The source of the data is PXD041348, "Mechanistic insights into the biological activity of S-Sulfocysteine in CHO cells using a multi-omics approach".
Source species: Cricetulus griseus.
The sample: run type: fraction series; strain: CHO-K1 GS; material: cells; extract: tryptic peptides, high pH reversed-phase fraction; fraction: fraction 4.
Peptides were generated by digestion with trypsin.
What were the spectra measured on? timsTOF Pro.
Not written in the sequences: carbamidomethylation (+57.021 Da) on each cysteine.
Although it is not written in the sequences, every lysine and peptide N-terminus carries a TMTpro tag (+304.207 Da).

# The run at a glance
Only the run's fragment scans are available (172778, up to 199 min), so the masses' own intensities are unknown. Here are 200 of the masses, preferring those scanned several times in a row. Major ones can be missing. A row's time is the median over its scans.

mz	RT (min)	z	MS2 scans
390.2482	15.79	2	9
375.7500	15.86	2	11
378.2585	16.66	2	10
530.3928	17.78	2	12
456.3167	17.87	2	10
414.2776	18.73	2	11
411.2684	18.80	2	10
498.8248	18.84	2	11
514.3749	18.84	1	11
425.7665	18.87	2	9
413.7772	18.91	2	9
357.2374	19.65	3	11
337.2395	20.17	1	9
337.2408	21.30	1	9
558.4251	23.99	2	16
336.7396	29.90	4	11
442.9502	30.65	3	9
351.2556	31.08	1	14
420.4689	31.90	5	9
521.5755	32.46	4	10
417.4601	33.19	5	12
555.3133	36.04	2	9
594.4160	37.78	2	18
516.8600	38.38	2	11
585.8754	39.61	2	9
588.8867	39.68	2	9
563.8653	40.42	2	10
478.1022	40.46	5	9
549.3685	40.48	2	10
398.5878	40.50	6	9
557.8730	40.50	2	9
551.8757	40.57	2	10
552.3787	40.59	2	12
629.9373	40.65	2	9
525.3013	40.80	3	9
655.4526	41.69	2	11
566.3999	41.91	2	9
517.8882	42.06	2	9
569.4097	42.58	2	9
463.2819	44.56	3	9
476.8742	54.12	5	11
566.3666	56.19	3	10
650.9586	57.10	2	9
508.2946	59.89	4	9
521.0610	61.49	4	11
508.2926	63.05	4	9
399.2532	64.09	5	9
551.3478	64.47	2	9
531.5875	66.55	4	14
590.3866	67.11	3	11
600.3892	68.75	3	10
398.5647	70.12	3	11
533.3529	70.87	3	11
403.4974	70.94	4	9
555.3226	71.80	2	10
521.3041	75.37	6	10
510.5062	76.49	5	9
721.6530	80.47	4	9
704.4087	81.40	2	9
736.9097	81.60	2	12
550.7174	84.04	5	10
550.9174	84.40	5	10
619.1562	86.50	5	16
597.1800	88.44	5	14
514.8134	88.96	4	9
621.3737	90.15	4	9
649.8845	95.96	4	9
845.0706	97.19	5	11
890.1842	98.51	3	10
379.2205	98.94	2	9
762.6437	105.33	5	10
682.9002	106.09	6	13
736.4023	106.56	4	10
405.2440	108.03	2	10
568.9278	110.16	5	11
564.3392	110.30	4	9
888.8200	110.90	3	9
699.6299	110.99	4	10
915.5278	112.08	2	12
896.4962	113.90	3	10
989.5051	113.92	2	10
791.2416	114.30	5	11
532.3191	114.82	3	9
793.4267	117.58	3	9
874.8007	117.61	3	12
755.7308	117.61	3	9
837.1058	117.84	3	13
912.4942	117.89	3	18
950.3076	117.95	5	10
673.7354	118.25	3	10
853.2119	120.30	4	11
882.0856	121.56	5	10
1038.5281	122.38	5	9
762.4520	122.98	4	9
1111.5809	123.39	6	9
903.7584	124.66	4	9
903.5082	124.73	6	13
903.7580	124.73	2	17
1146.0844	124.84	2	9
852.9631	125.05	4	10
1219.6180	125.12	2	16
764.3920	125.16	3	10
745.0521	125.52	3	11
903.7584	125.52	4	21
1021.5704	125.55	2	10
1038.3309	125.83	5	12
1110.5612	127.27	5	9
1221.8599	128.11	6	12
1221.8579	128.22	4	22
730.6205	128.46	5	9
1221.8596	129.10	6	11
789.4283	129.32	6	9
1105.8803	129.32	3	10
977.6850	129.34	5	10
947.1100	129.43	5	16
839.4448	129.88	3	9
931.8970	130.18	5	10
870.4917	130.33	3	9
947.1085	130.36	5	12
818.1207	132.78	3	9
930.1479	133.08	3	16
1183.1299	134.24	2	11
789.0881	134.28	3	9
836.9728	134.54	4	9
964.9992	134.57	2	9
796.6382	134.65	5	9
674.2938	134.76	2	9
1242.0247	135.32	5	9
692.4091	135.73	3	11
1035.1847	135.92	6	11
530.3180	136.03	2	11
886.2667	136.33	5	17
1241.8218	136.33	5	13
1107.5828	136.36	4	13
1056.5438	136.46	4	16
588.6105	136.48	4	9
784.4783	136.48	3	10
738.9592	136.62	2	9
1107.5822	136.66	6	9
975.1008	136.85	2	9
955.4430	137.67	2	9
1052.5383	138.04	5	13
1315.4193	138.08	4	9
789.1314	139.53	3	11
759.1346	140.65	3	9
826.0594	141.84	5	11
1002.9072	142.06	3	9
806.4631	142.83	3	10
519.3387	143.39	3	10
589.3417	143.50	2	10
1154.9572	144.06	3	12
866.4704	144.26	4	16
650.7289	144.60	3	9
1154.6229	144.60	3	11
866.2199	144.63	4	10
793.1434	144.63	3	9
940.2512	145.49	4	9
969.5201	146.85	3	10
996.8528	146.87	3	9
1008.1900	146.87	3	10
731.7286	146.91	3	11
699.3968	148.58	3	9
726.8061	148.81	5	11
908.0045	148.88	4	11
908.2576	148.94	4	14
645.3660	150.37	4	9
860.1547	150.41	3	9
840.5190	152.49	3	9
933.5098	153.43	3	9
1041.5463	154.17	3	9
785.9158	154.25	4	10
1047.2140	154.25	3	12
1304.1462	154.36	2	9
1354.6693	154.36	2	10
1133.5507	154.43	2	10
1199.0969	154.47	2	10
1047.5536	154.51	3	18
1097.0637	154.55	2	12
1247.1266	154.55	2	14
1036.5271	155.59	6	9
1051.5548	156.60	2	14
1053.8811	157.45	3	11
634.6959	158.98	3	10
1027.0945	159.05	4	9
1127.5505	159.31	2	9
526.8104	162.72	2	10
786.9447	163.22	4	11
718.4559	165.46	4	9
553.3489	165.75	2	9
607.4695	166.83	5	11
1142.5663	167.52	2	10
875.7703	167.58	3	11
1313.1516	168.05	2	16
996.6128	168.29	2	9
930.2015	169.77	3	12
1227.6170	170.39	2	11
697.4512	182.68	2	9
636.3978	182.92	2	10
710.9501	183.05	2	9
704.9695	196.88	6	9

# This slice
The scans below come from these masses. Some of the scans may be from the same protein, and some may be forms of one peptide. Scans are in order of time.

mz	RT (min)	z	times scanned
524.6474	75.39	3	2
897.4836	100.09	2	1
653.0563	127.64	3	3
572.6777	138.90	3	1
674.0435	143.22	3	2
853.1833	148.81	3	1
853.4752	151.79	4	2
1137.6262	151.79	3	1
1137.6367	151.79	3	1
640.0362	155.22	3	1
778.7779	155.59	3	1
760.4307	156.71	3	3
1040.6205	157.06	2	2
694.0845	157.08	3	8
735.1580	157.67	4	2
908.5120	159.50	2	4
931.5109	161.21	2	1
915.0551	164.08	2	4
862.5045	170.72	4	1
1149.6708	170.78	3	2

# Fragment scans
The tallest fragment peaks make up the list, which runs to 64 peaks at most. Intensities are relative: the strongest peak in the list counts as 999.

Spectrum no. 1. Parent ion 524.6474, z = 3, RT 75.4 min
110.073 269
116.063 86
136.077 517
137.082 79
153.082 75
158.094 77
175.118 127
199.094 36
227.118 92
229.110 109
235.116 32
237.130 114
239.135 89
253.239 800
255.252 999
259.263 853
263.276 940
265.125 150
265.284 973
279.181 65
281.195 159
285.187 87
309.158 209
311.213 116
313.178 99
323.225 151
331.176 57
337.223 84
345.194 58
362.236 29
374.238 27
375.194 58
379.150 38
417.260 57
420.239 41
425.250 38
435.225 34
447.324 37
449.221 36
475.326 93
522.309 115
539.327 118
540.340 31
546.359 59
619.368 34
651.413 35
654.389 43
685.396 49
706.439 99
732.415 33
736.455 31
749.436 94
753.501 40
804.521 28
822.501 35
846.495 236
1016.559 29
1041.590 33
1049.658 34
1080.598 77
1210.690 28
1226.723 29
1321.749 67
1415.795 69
Fragment ions:
mz,ion
175.118,y1
539.327,y5
1210.690,y11
362.236,b1
475.326,b2
546.359,b3
158.094,y1-NH3
425.250,y4-NH3
522.309,y5-NH3
749.436,y7-NH3
846.495,y8-NH3
1080.598,y10-NH3
447.324,a2
136.077,immonium Y
137.082,immonium Y M+1
Assignment: GLAYPARPGPLR
Conf.: highly likely, 90%
From: LEM domain-containing protein 2 (A0A8C2LR99)

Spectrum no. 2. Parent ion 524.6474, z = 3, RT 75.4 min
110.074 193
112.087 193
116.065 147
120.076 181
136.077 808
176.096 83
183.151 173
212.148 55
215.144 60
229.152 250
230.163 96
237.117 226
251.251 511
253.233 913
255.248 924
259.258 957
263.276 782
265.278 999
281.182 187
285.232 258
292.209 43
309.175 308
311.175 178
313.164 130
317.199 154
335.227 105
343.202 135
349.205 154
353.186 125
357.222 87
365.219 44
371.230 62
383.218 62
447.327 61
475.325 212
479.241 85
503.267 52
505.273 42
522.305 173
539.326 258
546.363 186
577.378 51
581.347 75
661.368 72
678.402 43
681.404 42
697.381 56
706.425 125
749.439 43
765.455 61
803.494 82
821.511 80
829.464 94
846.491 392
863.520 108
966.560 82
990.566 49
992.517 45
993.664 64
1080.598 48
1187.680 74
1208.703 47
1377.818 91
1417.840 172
The same precursor as scan 1 and at about the same time. Recurring here: scan 1's b2, b3 and y5.
Fragment ions:
mz,ion
539.326,y5
863.520,y8
475.325,b2
546.363,b3
1187.680,b9
522.305,y5-NH3
678.402,y6-NH3
749.439,y7-NH3
846.491,y8-NH3
505.273,y9-NH3 2+
1080.598,y10-NH3
447.327,a2
112.087,immonium R-NH3
136.077,immonium Y
Assignment: GLAYPARPGPLR
Conf.: highly likely, 90%
From: LEM domain-containing protein 2 (A0A8C2LR99)

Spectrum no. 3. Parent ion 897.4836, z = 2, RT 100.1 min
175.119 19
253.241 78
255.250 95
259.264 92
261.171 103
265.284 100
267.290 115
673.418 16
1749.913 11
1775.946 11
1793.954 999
Fragment ions:
mz,ion
175.119,y1
673.418,b4
1793.954,parent
Assignment: PALSPTMTMGTVQR
Conf.: about even, 60%
From: Acetyltransferase component of pyruvate dehydrogenase complex (Dlat, G3H2H5), if the peptide is right

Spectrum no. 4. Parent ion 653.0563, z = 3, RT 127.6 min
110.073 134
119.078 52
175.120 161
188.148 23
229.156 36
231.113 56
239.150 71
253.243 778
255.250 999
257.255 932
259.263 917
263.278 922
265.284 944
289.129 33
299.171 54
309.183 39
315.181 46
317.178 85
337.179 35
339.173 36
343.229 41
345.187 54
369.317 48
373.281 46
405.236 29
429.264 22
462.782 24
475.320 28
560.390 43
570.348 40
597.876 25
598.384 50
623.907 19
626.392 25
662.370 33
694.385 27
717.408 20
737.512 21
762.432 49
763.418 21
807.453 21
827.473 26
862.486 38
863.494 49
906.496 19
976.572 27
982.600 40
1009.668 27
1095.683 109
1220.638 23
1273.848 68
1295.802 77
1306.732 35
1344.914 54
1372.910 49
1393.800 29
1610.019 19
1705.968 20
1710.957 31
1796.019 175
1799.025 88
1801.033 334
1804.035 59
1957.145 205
Fragment ions:
mz,ion
175.120,y1
662.370,y5
763.418,y6
862.486,y7
1220.638,y10
737.512,b1
982.600,b3
1095.683,b4
597.876,b5 2+
1295.802,b6
Assignment: KNMLVTILTCR
Conf.: highly likely, 90%
From: Proteasome assembly chaperone 1 (Psmg1, G3I054)

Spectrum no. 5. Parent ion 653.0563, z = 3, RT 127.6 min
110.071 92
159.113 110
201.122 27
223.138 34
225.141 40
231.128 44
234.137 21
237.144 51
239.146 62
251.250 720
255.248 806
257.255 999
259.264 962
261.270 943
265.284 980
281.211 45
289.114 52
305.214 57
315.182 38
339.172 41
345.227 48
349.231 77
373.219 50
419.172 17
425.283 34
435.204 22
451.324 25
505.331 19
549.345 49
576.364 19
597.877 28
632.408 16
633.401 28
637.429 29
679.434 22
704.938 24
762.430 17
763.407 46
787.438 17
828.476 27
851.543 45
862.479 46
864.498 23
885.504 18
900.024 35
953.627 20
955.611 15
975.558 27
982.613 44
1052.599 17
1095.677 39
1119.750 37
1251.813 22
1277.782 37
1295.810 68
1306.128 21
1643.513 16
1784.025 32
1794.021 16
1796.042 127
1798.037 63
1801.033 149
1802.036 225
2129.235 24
The same precursor as scan 4 and at about the same time. Recurring here: scan 4's b3, b4, b5 2+, b6, y6 and y7.
Fragment ions:
mz,ion
763.407,y6
862.479,y7
975.558,y8
851.543,b2
982.613,b3
1095.677,b4
597.877,b5 2+
1295.810,b6
704.938,b7 2+
419.172,y3-NH3
1277.782,b6-H2O
305.214,tag ion
Assignment: KNMLVTILTCR
Conf.: highly likely, 90%
From: Proteasome assembly chaperone 1 (Psmg1, G3I054)

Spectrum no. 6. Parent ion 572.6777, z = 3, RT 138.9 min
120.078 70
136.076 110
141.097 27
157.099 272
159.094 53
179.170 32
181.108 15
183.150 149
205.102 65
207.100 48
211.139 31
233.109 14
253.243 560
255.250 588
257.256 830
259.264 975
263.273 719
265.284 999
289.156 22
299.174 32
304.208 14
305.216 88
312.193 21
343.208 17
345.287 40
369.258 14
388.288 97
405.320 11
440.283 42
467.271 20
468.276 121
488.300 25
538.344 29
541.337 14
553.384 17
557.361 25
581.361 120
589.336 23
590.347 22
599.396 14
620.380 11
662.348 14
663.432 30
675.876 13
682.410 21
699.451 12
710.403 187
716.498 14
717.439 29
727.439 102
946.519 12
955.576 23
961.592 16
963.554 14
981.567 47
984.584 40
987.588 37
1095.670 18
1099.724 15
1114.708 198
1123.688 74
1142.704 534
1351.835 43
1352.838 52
Fragment ions:
mz,ion
468.276,b1
581.361,b2
710.403,b3
1142.704,b4
620.380,b5 2+
1352.838,b6
727.439,b7 2+
440.283,a1
682.410,a3
1114.708,a4
136.076,immonium Y
305.216,tag ion
Assignment: YLEKPITML
Conf.: almost certain, 99%
From: Acetyltransferase component of pyruvate dehydrogenase complex (Dlat, G3H2H5)

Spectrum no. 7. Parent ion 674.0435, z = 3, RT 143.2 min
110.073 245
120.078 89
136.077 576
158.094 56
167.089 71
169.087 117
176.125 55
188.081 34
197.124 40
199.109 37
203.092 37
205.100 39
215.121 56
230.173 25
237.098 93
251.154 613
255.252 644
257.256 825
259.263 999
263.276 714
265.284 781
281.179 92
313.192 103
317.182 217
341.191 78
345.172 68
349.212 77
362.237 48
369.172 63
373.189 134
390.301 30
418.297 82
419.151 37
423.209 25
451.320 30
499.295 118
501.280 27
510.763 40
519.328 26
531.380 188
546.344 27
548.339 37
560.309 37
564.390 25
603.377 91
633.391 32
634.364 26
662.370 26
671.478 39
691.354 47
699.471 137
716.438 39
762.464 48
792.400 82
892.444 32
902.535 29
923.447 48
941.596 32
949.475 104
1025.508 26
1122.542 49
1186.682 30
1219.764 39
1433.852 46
Fragment ions:
mz,ion
560.309,y5
691.354,y6
792.400,y7
923.447,y8
418.297,b1
531.380,b2
699.471,b4
158.094,y1-NH3
390.301,a1
671.478,a4
Assignment: LLPALSPTMTMGTVQR
Conf.: more likely than not, 80%
From: Acetyltransferase component of pyruvate dehydrogenase complex (Dlat, G3H2H5), if the peptide is right

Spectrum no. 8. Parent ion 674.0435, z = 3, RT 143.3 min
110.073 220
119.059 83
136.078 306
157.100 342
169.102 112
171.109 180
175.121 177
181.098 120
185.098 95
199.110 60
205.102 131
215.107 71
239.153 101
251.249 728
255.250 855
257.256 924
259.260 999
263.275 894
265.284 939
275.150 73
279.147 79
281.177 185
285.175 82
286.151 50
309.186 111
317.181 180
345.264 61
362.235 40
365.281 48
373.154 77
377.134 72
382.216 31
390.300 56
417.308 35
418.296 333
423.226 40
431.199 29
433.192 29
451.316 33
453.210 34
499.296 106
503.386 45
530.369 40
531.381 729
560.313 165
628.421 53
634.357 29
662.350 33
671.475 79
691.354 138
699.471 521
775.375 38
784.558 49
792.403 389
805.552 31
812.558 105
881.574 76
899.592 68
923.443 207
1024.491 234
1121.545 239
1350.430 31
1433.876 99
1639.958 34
Fragment ions:
mz,ion
175.121,y1
560.313,y5
691.354,y6
792.403,y7
923.443,y8
1024.491,y9
1121.545,y10
418.296,b1
531.381,b2
699.471,b4
812.558,b5
899.592,b6
286.151,y2-NH3
775.375,y7-NH3
881.574,b6-H2O
390.300,a1
503.386,a2
671.475,a4
784.558,a5
431.199,internal PTMT
Assignment: LLPALSPTMTMGTVQR
Conf.: almost certain, 99%
From: Acetyltransferase component of pyruvate dehydrogenase complex (Dlat, G3H2H5)

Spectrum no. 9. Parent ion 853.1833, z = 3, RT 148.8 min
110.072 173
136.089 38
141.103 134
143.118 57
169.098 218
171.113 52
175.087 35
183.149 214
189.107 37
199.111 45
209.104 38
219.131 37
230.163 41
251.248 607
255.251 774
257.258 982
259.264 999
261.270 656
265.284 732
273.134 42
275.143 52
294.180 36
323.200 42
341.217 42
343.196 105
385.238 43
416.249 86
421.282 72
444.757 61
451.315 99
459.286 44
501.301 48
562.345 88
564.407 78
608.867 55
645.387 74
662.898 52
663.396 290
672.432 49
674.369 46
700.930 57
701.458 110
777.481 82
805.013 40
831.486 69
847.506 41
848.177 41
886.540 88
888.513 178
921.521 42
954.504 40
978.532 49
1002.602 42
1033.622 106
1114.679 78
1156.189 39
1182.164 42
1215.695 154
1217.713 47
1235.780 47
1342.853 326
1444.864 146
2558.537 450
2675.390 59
Fragment ions:
mz,ion
451.315,y1
564.407,y2
701.458,y3
886.540,y5
1033.622,y6
562.345,b3
663.396,b4
831.486,b6
888.513,b7
1114.679,b9
645.387,b4-H2O
847.506,parent-NH3 3+
110.072,immonium H
Assignment: AVSTPAGLITPIVFNAHIK
Conf.: almost certain, 99%
From: Acetyltransferase component of pyruvate dehydrogenase complex (Dlat, G3H2H5)

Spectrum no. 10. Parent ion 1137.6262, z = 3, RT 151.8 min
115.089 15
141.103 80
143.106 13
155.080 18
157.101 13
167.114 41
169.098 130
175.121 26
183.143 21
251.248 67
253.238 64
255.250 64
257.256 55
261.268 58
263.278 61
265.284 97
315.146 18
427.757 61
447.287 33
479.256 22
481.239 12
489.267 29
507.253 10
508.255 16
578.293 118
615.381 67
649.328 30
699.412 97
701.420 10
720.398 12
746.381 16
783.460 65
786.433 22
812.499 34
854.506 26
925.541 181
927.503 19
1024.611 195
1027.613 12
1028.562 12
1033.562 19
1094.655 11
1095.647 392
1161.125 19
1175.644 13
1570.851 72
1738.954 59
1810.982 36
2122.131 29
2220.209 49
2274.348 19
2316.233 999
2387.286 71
Fragment ions:
mz,ion
175.121,y1
699.412,y6
812.499,y7
1028.562,y9
1175.644,y10
1570.851,y15
1738.954,y17
2122.131,y22
2316.233,y24
2387.286,y25
447.287,b2
615.381,b4
783.460,b6
854.506,b7
925.541,b8
1024.611,b9
1095.647,b10
141.103,internal AP-CO
155.080,internal PG
169.098,internal AP
481.239,internal PGPSAA
507.253,internal PPGPSA
Assignment: AAPAPAAAVAPPGPSAAPAPAAGVFTDIPISNIR
Conf.: highly likely, 90%
From: Acetyltransferase component of pyruvate dehydrogenase complex (Dlat, G3H2H5)

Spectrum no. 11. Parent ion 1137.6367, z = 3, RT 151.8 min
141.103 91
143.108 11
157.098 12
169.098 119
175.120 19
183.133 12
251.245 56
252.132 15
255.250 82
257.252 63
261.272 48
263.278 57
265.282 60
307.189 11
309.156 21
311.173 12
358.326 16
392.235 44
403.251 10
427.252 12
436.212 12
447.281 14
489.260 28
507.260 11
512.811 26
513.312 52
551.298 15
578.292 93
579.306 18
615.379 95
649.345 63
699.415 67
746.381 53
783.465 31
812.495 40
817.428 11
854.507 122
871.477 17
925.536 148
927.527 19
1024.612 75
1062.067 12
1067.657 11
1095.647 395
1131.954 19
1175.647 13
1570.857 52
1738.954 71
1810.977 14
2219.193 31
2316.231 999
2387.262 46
The same precursor as scan 10 and at about the same time. Recurring here: scan 10's y1, y6, y7, y10, y15, y17, y24 and y25.
Fragment ions:
mz,ion
175.120,y1
699.415,y6
812.495,y7
927.527,y8
1175.647,y10
1570.857,y15
1738.954,y17
2219.193,y23
2316.231,y24
2387.262,y25
447.281,b2
615.379,b4
783.465,b6
854.507,b7
925.536,b8
1024.612,b9
1095.647,b10
1067.657,a10
1131.954,parent-NH3 3+
141.103,internal AP-CO
157.098,internal GV
169.098,internal AP
252.132,internal PPG
311.173,internal APAA
507.260,internal PPGPSA
Assignment: AAPAPAAAVAPPGPSAAPAPAAGVFTDIPISNIR
Conf.: highly likely, 90%
From: Acetyltransferase component of pyruvate dehydrogenase complex (Dlat, G3H2H5)

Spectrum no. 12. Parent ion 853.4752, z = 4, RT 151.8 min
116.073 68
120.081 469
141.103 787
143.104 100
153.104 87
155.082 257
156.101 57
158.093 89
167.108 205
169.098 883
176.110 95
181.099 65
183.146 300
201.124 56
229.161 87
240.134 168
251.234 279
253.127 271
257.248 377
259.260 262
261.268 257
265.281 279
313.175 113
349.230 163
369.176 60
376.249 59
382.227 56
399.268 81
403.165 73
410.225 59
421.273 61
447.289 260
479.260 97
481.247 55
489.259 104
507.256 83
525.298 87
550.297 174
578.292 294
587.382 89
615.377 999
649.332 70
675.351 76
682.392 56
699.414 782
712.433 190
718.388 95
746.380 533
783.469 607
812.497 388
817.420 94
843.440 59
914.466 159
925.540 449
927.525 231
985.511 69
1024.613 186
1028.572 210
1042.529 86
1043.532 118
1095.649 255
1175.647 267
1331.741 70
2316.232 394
The same neutral mass as scan 10, at another charge and at about the same time. The peaks in common include scan 10's b8, b9, b10, y6, y7, y9, y10 and y24.
Fragment ions:
mz,ion
699.414,y6
812.497,y7
927.525,y8
1028.572,y9
1175.647,y10
1331.741,y12
2316.232,y24
376.249,b1
447.289,b2
615.377,b4
712.433,b5
783.469,b6
925.540,b8
1024.613,b9
1095.649,b10
158.093,y1-NH3
682.392,y6-NH3
587.382,a4
141.103,internal AP-CO
155.082,internal PG
169.098,internal AP
201.124,internal IS
240.134,internal APA
479.260,internal PAPAAA
507.256,internal PPGPSA
120.081,immonium F
Assignment: AAPAPAAAVAPPGPSAAPAPAAGVFTDIPISNIR
Conf.: highly likely, 90%
From: Acetyltransferase component of pyruvate dehydrogenase complex (Dlat, G3H2H5)

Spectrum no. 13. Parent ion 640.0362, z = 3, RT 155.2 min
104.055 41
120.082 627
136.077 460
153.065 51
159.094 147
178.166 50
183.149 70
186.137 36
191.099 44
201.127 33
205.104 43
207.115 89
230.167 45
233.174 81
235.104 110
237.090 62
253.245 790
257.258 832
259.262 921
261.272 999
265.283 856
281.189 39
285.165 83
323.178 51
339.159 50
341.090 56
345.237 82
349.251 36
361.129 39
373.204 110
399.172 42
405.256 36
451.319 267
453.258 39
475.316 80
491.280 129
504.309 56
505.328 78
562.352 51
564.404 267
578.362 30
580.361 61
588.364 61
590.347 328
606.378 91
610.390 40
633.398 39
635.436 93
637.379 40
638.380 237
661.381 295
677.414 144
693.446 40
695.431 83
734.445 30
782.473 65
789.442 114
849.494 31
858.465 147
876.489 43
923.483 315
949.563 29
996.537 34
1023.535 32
Fragment ions:
mz,ion
451.319,y1
564.404,y2
695.431,y3
782.473,y4
491.280,b2
590.347,b3
661.381,b4
789.442,b5
876.489,b6
1023.535,b7
858.465,b6-H2O
562.352,a3
104.055,immonium M
120.082,immonium F
Assignment: GEVAQSFLSMIK
Conf.: almost certain, 99%
From: URB2 ribosome biogenesis 2 homolog (S. cerevisiae) (Urb2, G3GX18)
Likely also present: TVTAMDVVYALK, 3+, precursor 640.37. Ions: b2 505.328, b3 606.378, y3 635.436, b4 677.414, b6 923.483

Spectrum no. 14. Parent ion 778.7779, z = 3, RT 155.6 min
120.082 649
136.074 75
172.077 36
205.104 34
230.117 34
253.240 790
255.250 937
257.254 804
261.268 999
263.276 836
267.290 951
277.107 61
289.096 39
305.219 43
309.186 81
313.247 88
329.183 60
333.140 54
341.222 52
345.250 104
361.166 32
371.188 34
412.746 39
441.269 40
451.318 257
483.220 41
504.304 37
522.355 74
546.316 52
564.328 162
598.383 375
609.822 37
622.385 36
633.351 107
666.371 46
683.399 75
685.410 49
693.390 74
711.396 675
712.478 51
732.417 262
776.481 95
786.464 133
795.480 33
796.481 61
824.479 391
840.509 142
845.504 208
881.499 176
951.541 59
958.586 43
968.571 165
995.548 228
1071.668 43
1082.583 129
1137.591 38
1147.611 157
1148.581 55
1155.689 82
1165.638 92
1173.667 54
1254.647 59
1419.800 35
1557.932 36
Fragment ions:
mz,ion
451.318,y1
522.355,y2
685.410,y3
786.464,y4
504.304,b2
633.351,b3
732.417,b4
845.504,b5
958.586,b6
1173.667,b8
1419.800,b10
120.082,immonium F
136.074,immonium Y
Assignment: AQEVLINTVFQ[Deamidated]TYAK
Conf.: about even, 50%
Not ruled out: AQEVLINTVFQTYAK via the M+1 peak - less likely, 30%; AQEVLIN[Deamidated]TVFQTYAK - less likely, 10%
From: URB2 ribosome biogenesis 2 homolog (S. cerevisiae) (Urb2, G3GX18)

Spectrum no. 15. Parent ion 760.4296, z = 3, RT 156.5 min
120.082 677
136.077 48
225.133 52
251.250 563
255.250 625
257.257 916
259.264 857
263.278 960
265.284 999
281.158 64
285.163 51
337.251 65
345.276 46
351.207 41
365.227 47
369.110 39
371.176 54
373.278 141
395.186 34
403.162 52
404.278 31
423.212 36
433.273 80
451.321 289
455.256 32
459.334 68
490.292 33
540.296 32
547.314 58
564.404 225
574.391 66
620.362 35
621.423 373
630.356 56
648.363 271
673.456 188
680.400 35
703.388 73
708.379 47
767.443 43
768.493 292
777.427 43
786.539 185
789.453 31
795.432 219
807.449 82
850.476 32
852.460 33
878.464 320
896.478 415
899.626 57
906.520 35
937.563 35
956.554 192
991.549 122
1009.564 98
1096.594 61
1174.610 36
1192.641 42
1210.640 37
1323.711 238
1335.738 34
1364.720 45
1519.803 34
Fragment ions:
mz,ion
451.321,y1
564.404,y2
621.423,y3
768.493,y4
956.554,y6
433.273,b1
490.292,b2
547.314,b3
648.363,b4
795.432,b5
896.478,b6
1009.564,b7
1096.594,b8
1210.640,b9
1323.711,b10
807.449,y12-H2O 2+
630.356,b4-H2O
777.427,b5-H2O
878.464,b6-H2O
991.549,b7-H2O
120.082,immonium F
Assignment: QGGTFTISNLGMFGIK
Conf.: almost certain, 99%
From: Acetyltransferase component of pyruvate dehydrogenase complex (Dlat, G3H2H5)

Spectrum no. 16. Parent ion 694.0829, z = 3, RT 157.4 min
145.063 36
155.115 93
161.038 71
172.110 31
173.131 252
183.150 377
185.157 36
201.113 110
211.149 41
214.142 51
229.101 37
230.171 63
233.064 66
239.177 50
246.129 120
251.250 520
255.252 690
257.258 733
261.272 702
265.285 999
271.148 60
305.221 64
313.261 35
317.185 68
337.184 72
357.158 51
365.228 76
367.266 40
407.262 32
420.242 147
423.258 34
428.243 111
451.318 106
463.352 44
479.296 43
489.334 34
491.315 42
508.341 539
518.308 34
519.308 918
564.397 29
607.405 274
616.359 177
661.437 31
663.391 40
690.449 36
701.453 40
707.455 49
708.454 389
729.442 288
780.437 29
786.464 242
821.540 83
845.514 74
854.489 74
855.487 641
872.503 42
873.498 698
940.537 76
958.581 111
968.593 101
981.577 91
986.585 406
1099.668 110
Fragment ions:
mz,ion
451.318,y1
508.341,y2
607.405,y3
708.454,y4
821.540,y5
981.577,y6
420.242,b1
519.308,b2
616.359,b3
729.442,b4
786.464,b5
873.498,b6
986.585,b7
1099.668,b8
690.449,y4-H2O
855.487,b6-H2O
491.315,a2
701.453,a4
958.581,a7
Assignment: DVPIGSIICITVGK
Conf.: almost certain, 99%
From: Acetyltransferase component of pyruvate dehydrogenase complex (Dlat, G3H2H5)

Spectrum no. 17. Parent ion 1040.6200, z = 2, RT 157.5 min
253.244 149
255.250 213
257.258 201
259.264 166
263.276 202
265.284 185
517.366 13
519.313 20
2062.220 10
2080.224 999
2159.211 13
Fragment ions:
mz,ion
519.313,b2
2080.224,parent
Assignment: DVPIGSIICITVGK
Conf.: about even, 60%
From: Acetyltransferase component of pyruvate dehydrogenase complex (Dlat, G3H2H5), if the peptide is right

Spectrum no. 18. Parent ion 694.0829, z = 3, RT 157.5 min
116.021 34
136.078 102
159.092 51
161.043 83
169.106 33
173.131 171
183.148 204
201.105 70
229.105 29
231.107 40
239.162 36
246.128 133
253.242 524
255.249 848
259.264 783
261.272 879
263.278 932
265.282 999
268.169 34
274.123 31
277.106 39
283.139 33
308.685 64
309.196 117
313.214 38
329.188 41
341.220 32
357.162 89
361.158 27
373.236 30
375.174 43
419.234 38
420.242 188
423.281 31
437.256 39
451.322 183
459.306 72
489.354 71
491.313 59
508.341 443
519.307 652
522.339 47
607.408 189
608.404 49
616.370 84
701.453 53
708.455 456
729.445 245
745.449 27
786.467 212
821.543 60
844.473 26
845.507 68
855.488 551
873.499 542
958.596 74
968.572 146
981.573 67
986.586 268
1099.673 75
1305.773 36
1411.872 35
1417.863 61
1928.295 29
Same precursor as scan 16 and at about the same time. Shared peaks include that scan's b7, b8, y1, y2, y3, y4, y5 and y6.
Fragment ions:
mz,ion
451.322,y1
508.341,y2
607.408,y3
708.455,y4
821.543,y5
981.573,y6
420.242,b1
519.307,b2
616.370,b3
729.445,b4
786.467,b5
873.499,b6
986.586,b7
1099.673,b8
855.488,b6-H2O
968.572,b7-H2O
491.313,a2
701.453,a4
845.507,a6
Assignment: DVPIGSIICITVGK
Conf.: almost certain, 99%
From: Acetyltransferase component of pyruvate dehydrogenase complex (Dlat, G3H2H5)

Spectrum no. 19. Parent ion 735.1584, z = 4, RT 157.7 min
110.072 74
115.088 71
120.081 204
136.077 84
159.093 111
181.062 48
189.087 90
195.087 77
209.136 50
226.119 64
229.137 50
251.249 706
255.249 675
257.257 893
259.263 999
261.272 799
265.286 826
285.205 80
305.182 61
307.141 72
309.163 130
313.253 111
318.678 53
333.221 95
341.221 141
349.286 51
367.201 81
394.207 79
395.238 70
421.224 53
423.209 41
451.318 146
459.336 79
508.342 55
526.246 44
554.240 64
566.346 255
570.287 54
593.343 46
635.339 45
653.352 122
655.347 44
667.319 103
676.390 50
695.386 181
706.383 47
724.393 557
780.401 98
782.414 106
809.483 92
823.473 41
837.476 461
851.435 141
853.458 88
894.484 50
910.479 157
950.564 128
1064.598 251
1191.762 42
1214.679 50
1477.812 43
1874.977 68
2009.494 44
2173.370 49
Fragment ions:
mz,ion
451.318,y1
566.346,y2
695.386,y3
782.414,y4
853.458,y5
910.479,y6
653.352,b3
724.393,b4
837.476,b5
950.564,b6
1064.598,b7
635.339,b3-H2O
706.383,b4-H2O
809.483,a5
394.207,internal PPQA
554.240,internal PPQAC
667.319,internal PPQACI
120.081,immonium F
Assignment: NFSAIINPPQACILAIGASEDK
Conf.: almost certain, 99%
From: Acetyltransferase component of pyruvate dehydrogenase complex (Dlat, G3H2H5)

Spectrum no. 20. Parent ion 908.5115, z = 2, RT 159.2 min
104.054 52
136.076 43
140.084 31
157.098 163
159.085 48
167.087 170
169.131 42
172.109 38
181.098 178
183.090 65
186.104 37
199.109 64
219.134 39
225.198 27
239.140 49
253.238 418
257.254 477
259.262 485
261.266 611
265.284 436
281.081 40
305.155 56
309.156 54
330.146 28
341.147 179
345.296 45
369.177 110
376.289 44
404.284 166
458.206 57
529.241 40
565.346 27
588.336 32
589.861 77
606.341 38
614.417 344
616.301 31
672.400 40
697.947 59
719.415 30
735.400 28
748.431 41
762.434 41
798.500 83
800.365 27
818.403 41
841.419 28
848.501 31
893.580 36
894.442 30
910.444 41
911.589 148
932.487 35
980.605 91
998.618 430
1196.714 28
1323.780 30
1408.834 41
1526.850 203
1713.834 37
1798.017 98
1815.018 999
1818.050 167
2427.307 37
Fragment ions:
mz,ion
818.403,y8
404.284,b1
614.417,b3
798.500,b5
911.589,b6
998.618,b7
1196.714,b9
1526.850,b12
893.580,b6-H2O
980.605,b7-H2O
376.289,a1
330.146,internal PTM
458.206,internal PTMQ
529.241,internal PTMQA
104.054,immonium M
Assignment: VPLPSLSPTMQAGTI
Conf.: almost certain, 99%
From: Acetyltransferase component of pyruvate dehydrogenase complex (Dlat, G3H2H5)

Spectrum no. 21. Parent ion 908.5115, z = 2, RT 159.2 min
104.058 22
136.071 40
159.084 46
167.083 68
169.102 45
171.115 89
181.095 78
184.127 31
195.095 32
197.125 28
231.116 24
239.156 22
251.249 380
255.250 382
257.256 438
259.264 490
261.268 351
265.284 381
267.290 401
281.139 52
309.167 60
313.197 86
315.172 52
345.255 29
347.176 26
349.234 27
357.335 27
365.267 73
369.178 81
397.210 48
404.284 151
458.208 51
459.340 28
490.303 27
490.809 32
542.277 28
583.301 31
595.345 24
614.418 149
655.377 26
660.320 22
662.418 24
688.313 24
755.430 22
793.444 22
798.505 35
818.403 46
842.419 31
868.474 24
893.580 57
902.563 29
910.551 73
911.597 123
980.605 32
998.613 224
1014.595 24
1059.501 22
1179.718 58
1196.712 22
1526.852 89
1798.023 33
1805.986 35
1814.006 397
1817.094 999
Same precursor as scan 20 and at about the same time. Recurring here: that scan's b1, b3, b5, b6, b7, b9, b12 and y8.
Fragment ions:
mz,ion
818.403,y8
404.284,b1
614.418,b3
798.505,b5
911.597,b6
998.613,b7
1196.712,b9
1526.852,b12
893.580,b6-H2O
980.605,b7-H2O
Assignment: VPLPSLSPTMQAGTI
Conf.: highly likely, 90%
From: Acetyltransferase component of pyruvate dehydrogenase complex (Dlat, G3H2H5)

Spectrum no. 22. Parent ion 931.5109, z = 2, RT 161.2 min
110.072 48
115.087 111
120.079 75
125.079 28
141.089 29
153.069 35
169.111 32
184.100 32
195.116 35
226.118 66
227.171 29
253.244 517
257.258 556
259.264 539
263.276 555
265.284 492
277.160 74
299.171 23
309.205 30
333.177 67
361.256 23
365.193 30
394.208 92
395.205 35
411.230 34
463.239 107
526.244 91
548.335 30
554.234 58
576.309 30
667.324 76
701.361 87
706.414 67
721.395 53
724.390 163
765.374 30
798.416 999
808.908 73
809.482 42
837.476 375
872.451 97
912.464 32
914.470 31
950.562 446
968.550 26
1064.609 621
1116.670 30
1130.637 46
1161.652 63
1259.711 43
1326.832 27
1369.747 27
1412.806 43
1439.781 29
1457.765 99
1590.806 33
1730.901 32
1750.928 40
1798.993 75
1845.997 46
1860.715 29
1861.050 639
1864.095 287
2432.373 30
Relative to scan 19, this peptide measures about 1075.60 Da lighter. The peaks in common include scan 19's b4, b5, b6 and b7.
Fragment ions:
mz,ion
701.361,y6
798.416,y7
912.464,y8
724.390,b4
837.476,b5
950.562,b6
1064.609,b7
1161.652,b8
1730.901,b13
1369.747,b10-NH3
1439.781,b11-H2O
809.482,a5
394.208,internal PPQA
554.234,internal PPQAC
667.324,internal PPQACI
120.079,immonium F
Assignment: NFSAIINPPQACIL
Conf.: highly likely, 85%
From: Acetyltransferase component of pyruvate dehydrogenase complex (Dlat, G3H2H5)

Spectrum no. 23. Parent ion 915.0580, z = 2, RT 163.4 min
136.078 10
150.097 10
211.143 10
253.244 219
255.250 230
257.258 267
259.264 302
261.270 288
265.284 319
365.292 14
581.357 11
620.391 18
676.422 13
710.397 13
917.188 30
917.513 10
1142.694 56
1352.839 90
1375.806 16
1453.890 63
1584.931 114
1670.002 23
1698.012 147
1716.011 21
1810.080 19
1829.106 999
Against scan 6, the neutral mass is about 113.09 Da heavier. Recurring here: scan 6's b2, b3, b4, b5 2+ and b6.
Fragment ions:
mz,ion
581.357,b2
710.397,b3
1142.694,b4
620.391,b5 2+
1352.839,b6
1453.890,b7
1584.931,b8
1698.012,b9
1829.106,parent
136.078,immonium Y
Assignment: YLEKPITMLL
Conf.: almost certain, 99%
From: Acetyltransferase component of pyruvate dehydrogenase complex (Dlat, G3H2H5)

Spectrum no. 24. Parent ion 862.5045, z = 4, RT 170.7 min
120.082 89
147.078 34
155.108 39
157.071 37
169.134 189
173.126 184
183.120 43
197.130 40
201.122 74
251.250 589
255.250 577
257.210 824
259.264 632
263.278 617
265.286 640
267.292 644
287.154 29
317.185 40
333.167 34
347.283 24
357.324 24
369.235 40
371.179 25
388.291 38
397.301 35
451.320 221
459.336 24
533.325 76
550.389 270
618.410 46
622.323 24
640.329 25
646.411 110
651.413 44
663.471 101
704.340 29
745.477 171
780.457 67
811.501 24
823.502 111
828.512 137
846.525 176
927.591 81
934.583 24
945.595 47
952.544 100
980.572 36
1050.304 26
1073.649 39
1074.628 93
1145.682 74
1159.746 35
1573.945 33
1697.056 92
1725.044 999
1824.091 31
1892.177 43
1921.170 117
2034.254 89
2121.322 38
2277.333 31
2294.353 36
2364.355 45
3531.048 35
Fragment ions:
mz,ion
451.320,y1
550.389,y2
663.471,y3
823.502,y4
952.544,y5
533.325,b2
646.411,b3
745.477,b4
846.525,b5
945.595,b6
1074.628,b7
1145.682,b8
1725.044,b10
1921.170,b12
2034.254,b13
828.512,b5-H2O
927.591,b6-H2O
2277.333,b16-H2O
2364.355,b17-H2O
618.410,a3
1697.056,a10
651.413,internal AFK
780.457,internal EAFK
120.082,immonium F
Assignment: LDLVTVEAFKPVLSSSSLECLVK
Conf.: almost certain, 99%
From: Proteasome assembly chaperone 1 (Psmg1, G3I054)

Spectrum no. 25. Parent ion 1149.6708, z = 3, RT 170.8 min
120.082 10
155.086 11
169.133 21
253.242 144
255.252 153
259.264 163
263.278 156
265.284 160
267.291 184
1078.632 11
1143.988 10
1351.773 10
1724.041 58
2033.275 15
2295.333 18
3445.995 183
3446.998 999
Fragment ions:
mz,ion
1351.773,y19 2+
2295.333,b16
1143.988,parent-NH3 3+
3446.998,parent
120.082,immonium F
Assignment: LDLVTVEAFKPVLSSSSLECLVK
Conf.: about even, 60%
From: Proteasome assembly chaperone 1 (Psmg1, G3I054), if the peptide is right

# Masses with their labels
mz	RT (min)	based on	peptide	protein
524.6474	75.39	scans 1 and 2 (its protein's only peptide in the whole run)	GLAYPARPGPLR	LEM domain-containing protein 2 (A0A8C2LR99) (rests on one peptide)
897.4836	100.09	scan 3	PALSPTMTMGTVQR (uncertain)	Dlat, if the peptide is right
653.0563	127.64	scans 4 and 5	KNMLVTILTCR	Psmg1
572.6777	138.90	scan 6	YLEKPITML	Dlat
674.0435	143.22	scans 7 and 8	LLPALSPTMTMGTVQR	Dlat
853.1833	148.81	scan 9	AVSTPAGLITPIVFNAHIK	Dlat
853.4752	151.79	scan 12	AAPAPAAAVAPPGPSAAPAPAAGVFTDIPISNIR	Dlat
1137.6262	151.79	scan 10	AAPAPAAAVAPPGPSAAPAPAAGVFTDIPISNIR	Dlat
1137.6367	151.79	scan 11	AAPAPAAAVAPPGPSAAPAPAAGVFTDIPISNIR	Dlat
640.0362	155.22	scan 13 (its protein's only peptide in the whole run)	GEVAQSFLSMIK	Urb2 (rests on one peptide)
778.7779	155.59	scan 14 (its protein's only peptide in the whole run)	AQEVLINTVFQ[Deamidated]TYAK (uncertain)	Urb2 (rests on one peptide)
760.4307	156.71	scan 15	QGGTFTISNLGMFGIK	Dlat
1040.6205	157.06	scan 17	DVPIGSIICITVGK (uncertain)	Dlat, if the peptide is right
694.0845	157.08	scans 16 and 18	DVPIGSIICITVGK	Dlat
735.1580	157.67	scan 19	NFSAIINPPQACILAIGASEDK	Dlat
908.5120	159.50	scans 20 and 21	VPLPSLSPTMQAGTI	Dlat
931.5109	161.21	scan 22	NFSAIINPPQACIL	Dlat
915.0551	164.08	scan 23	YLEKPITMLL	Dlat
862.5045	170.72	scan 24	LDLVTVEAFKPVLSSSSLECLVK	Psmg1
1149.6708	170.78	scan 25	LDLVTVEAFKPVLSSSSLECLVK (uncertain)	Psmg1, if the peptide is right

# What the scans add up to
- Scans 4, 5 and 24: 2 peptides of Proteasome assembly chaperone 1 (Psmg1, G3I054). These scans cover residues 161-171 and 243-265 of its 289 residues. Scan 25 may belong here too.
- Scans 6, 8, 9, 10, 11, 12, 15, 16, 18, 19, 20, 21, 22 and 23: 10 peptides of Acetyltransferase component of pyruvate dehydrogenase complex (Dlat, G3H2H5). These scans cover residues 93-107, 155-168, 224-239, 395-428, 513-531, 558-595 and 637-646 of its 646 residues. Scans 3, 7 and 17 may belong here too.
- Scans 13 and 14: 2 peptides of URB2 ribosome biogenesis 2 homolog (S. cerevisiae) (Urb2, G3GX18). These scans cover residues 448-462 and 869-880 of its 1522 residues.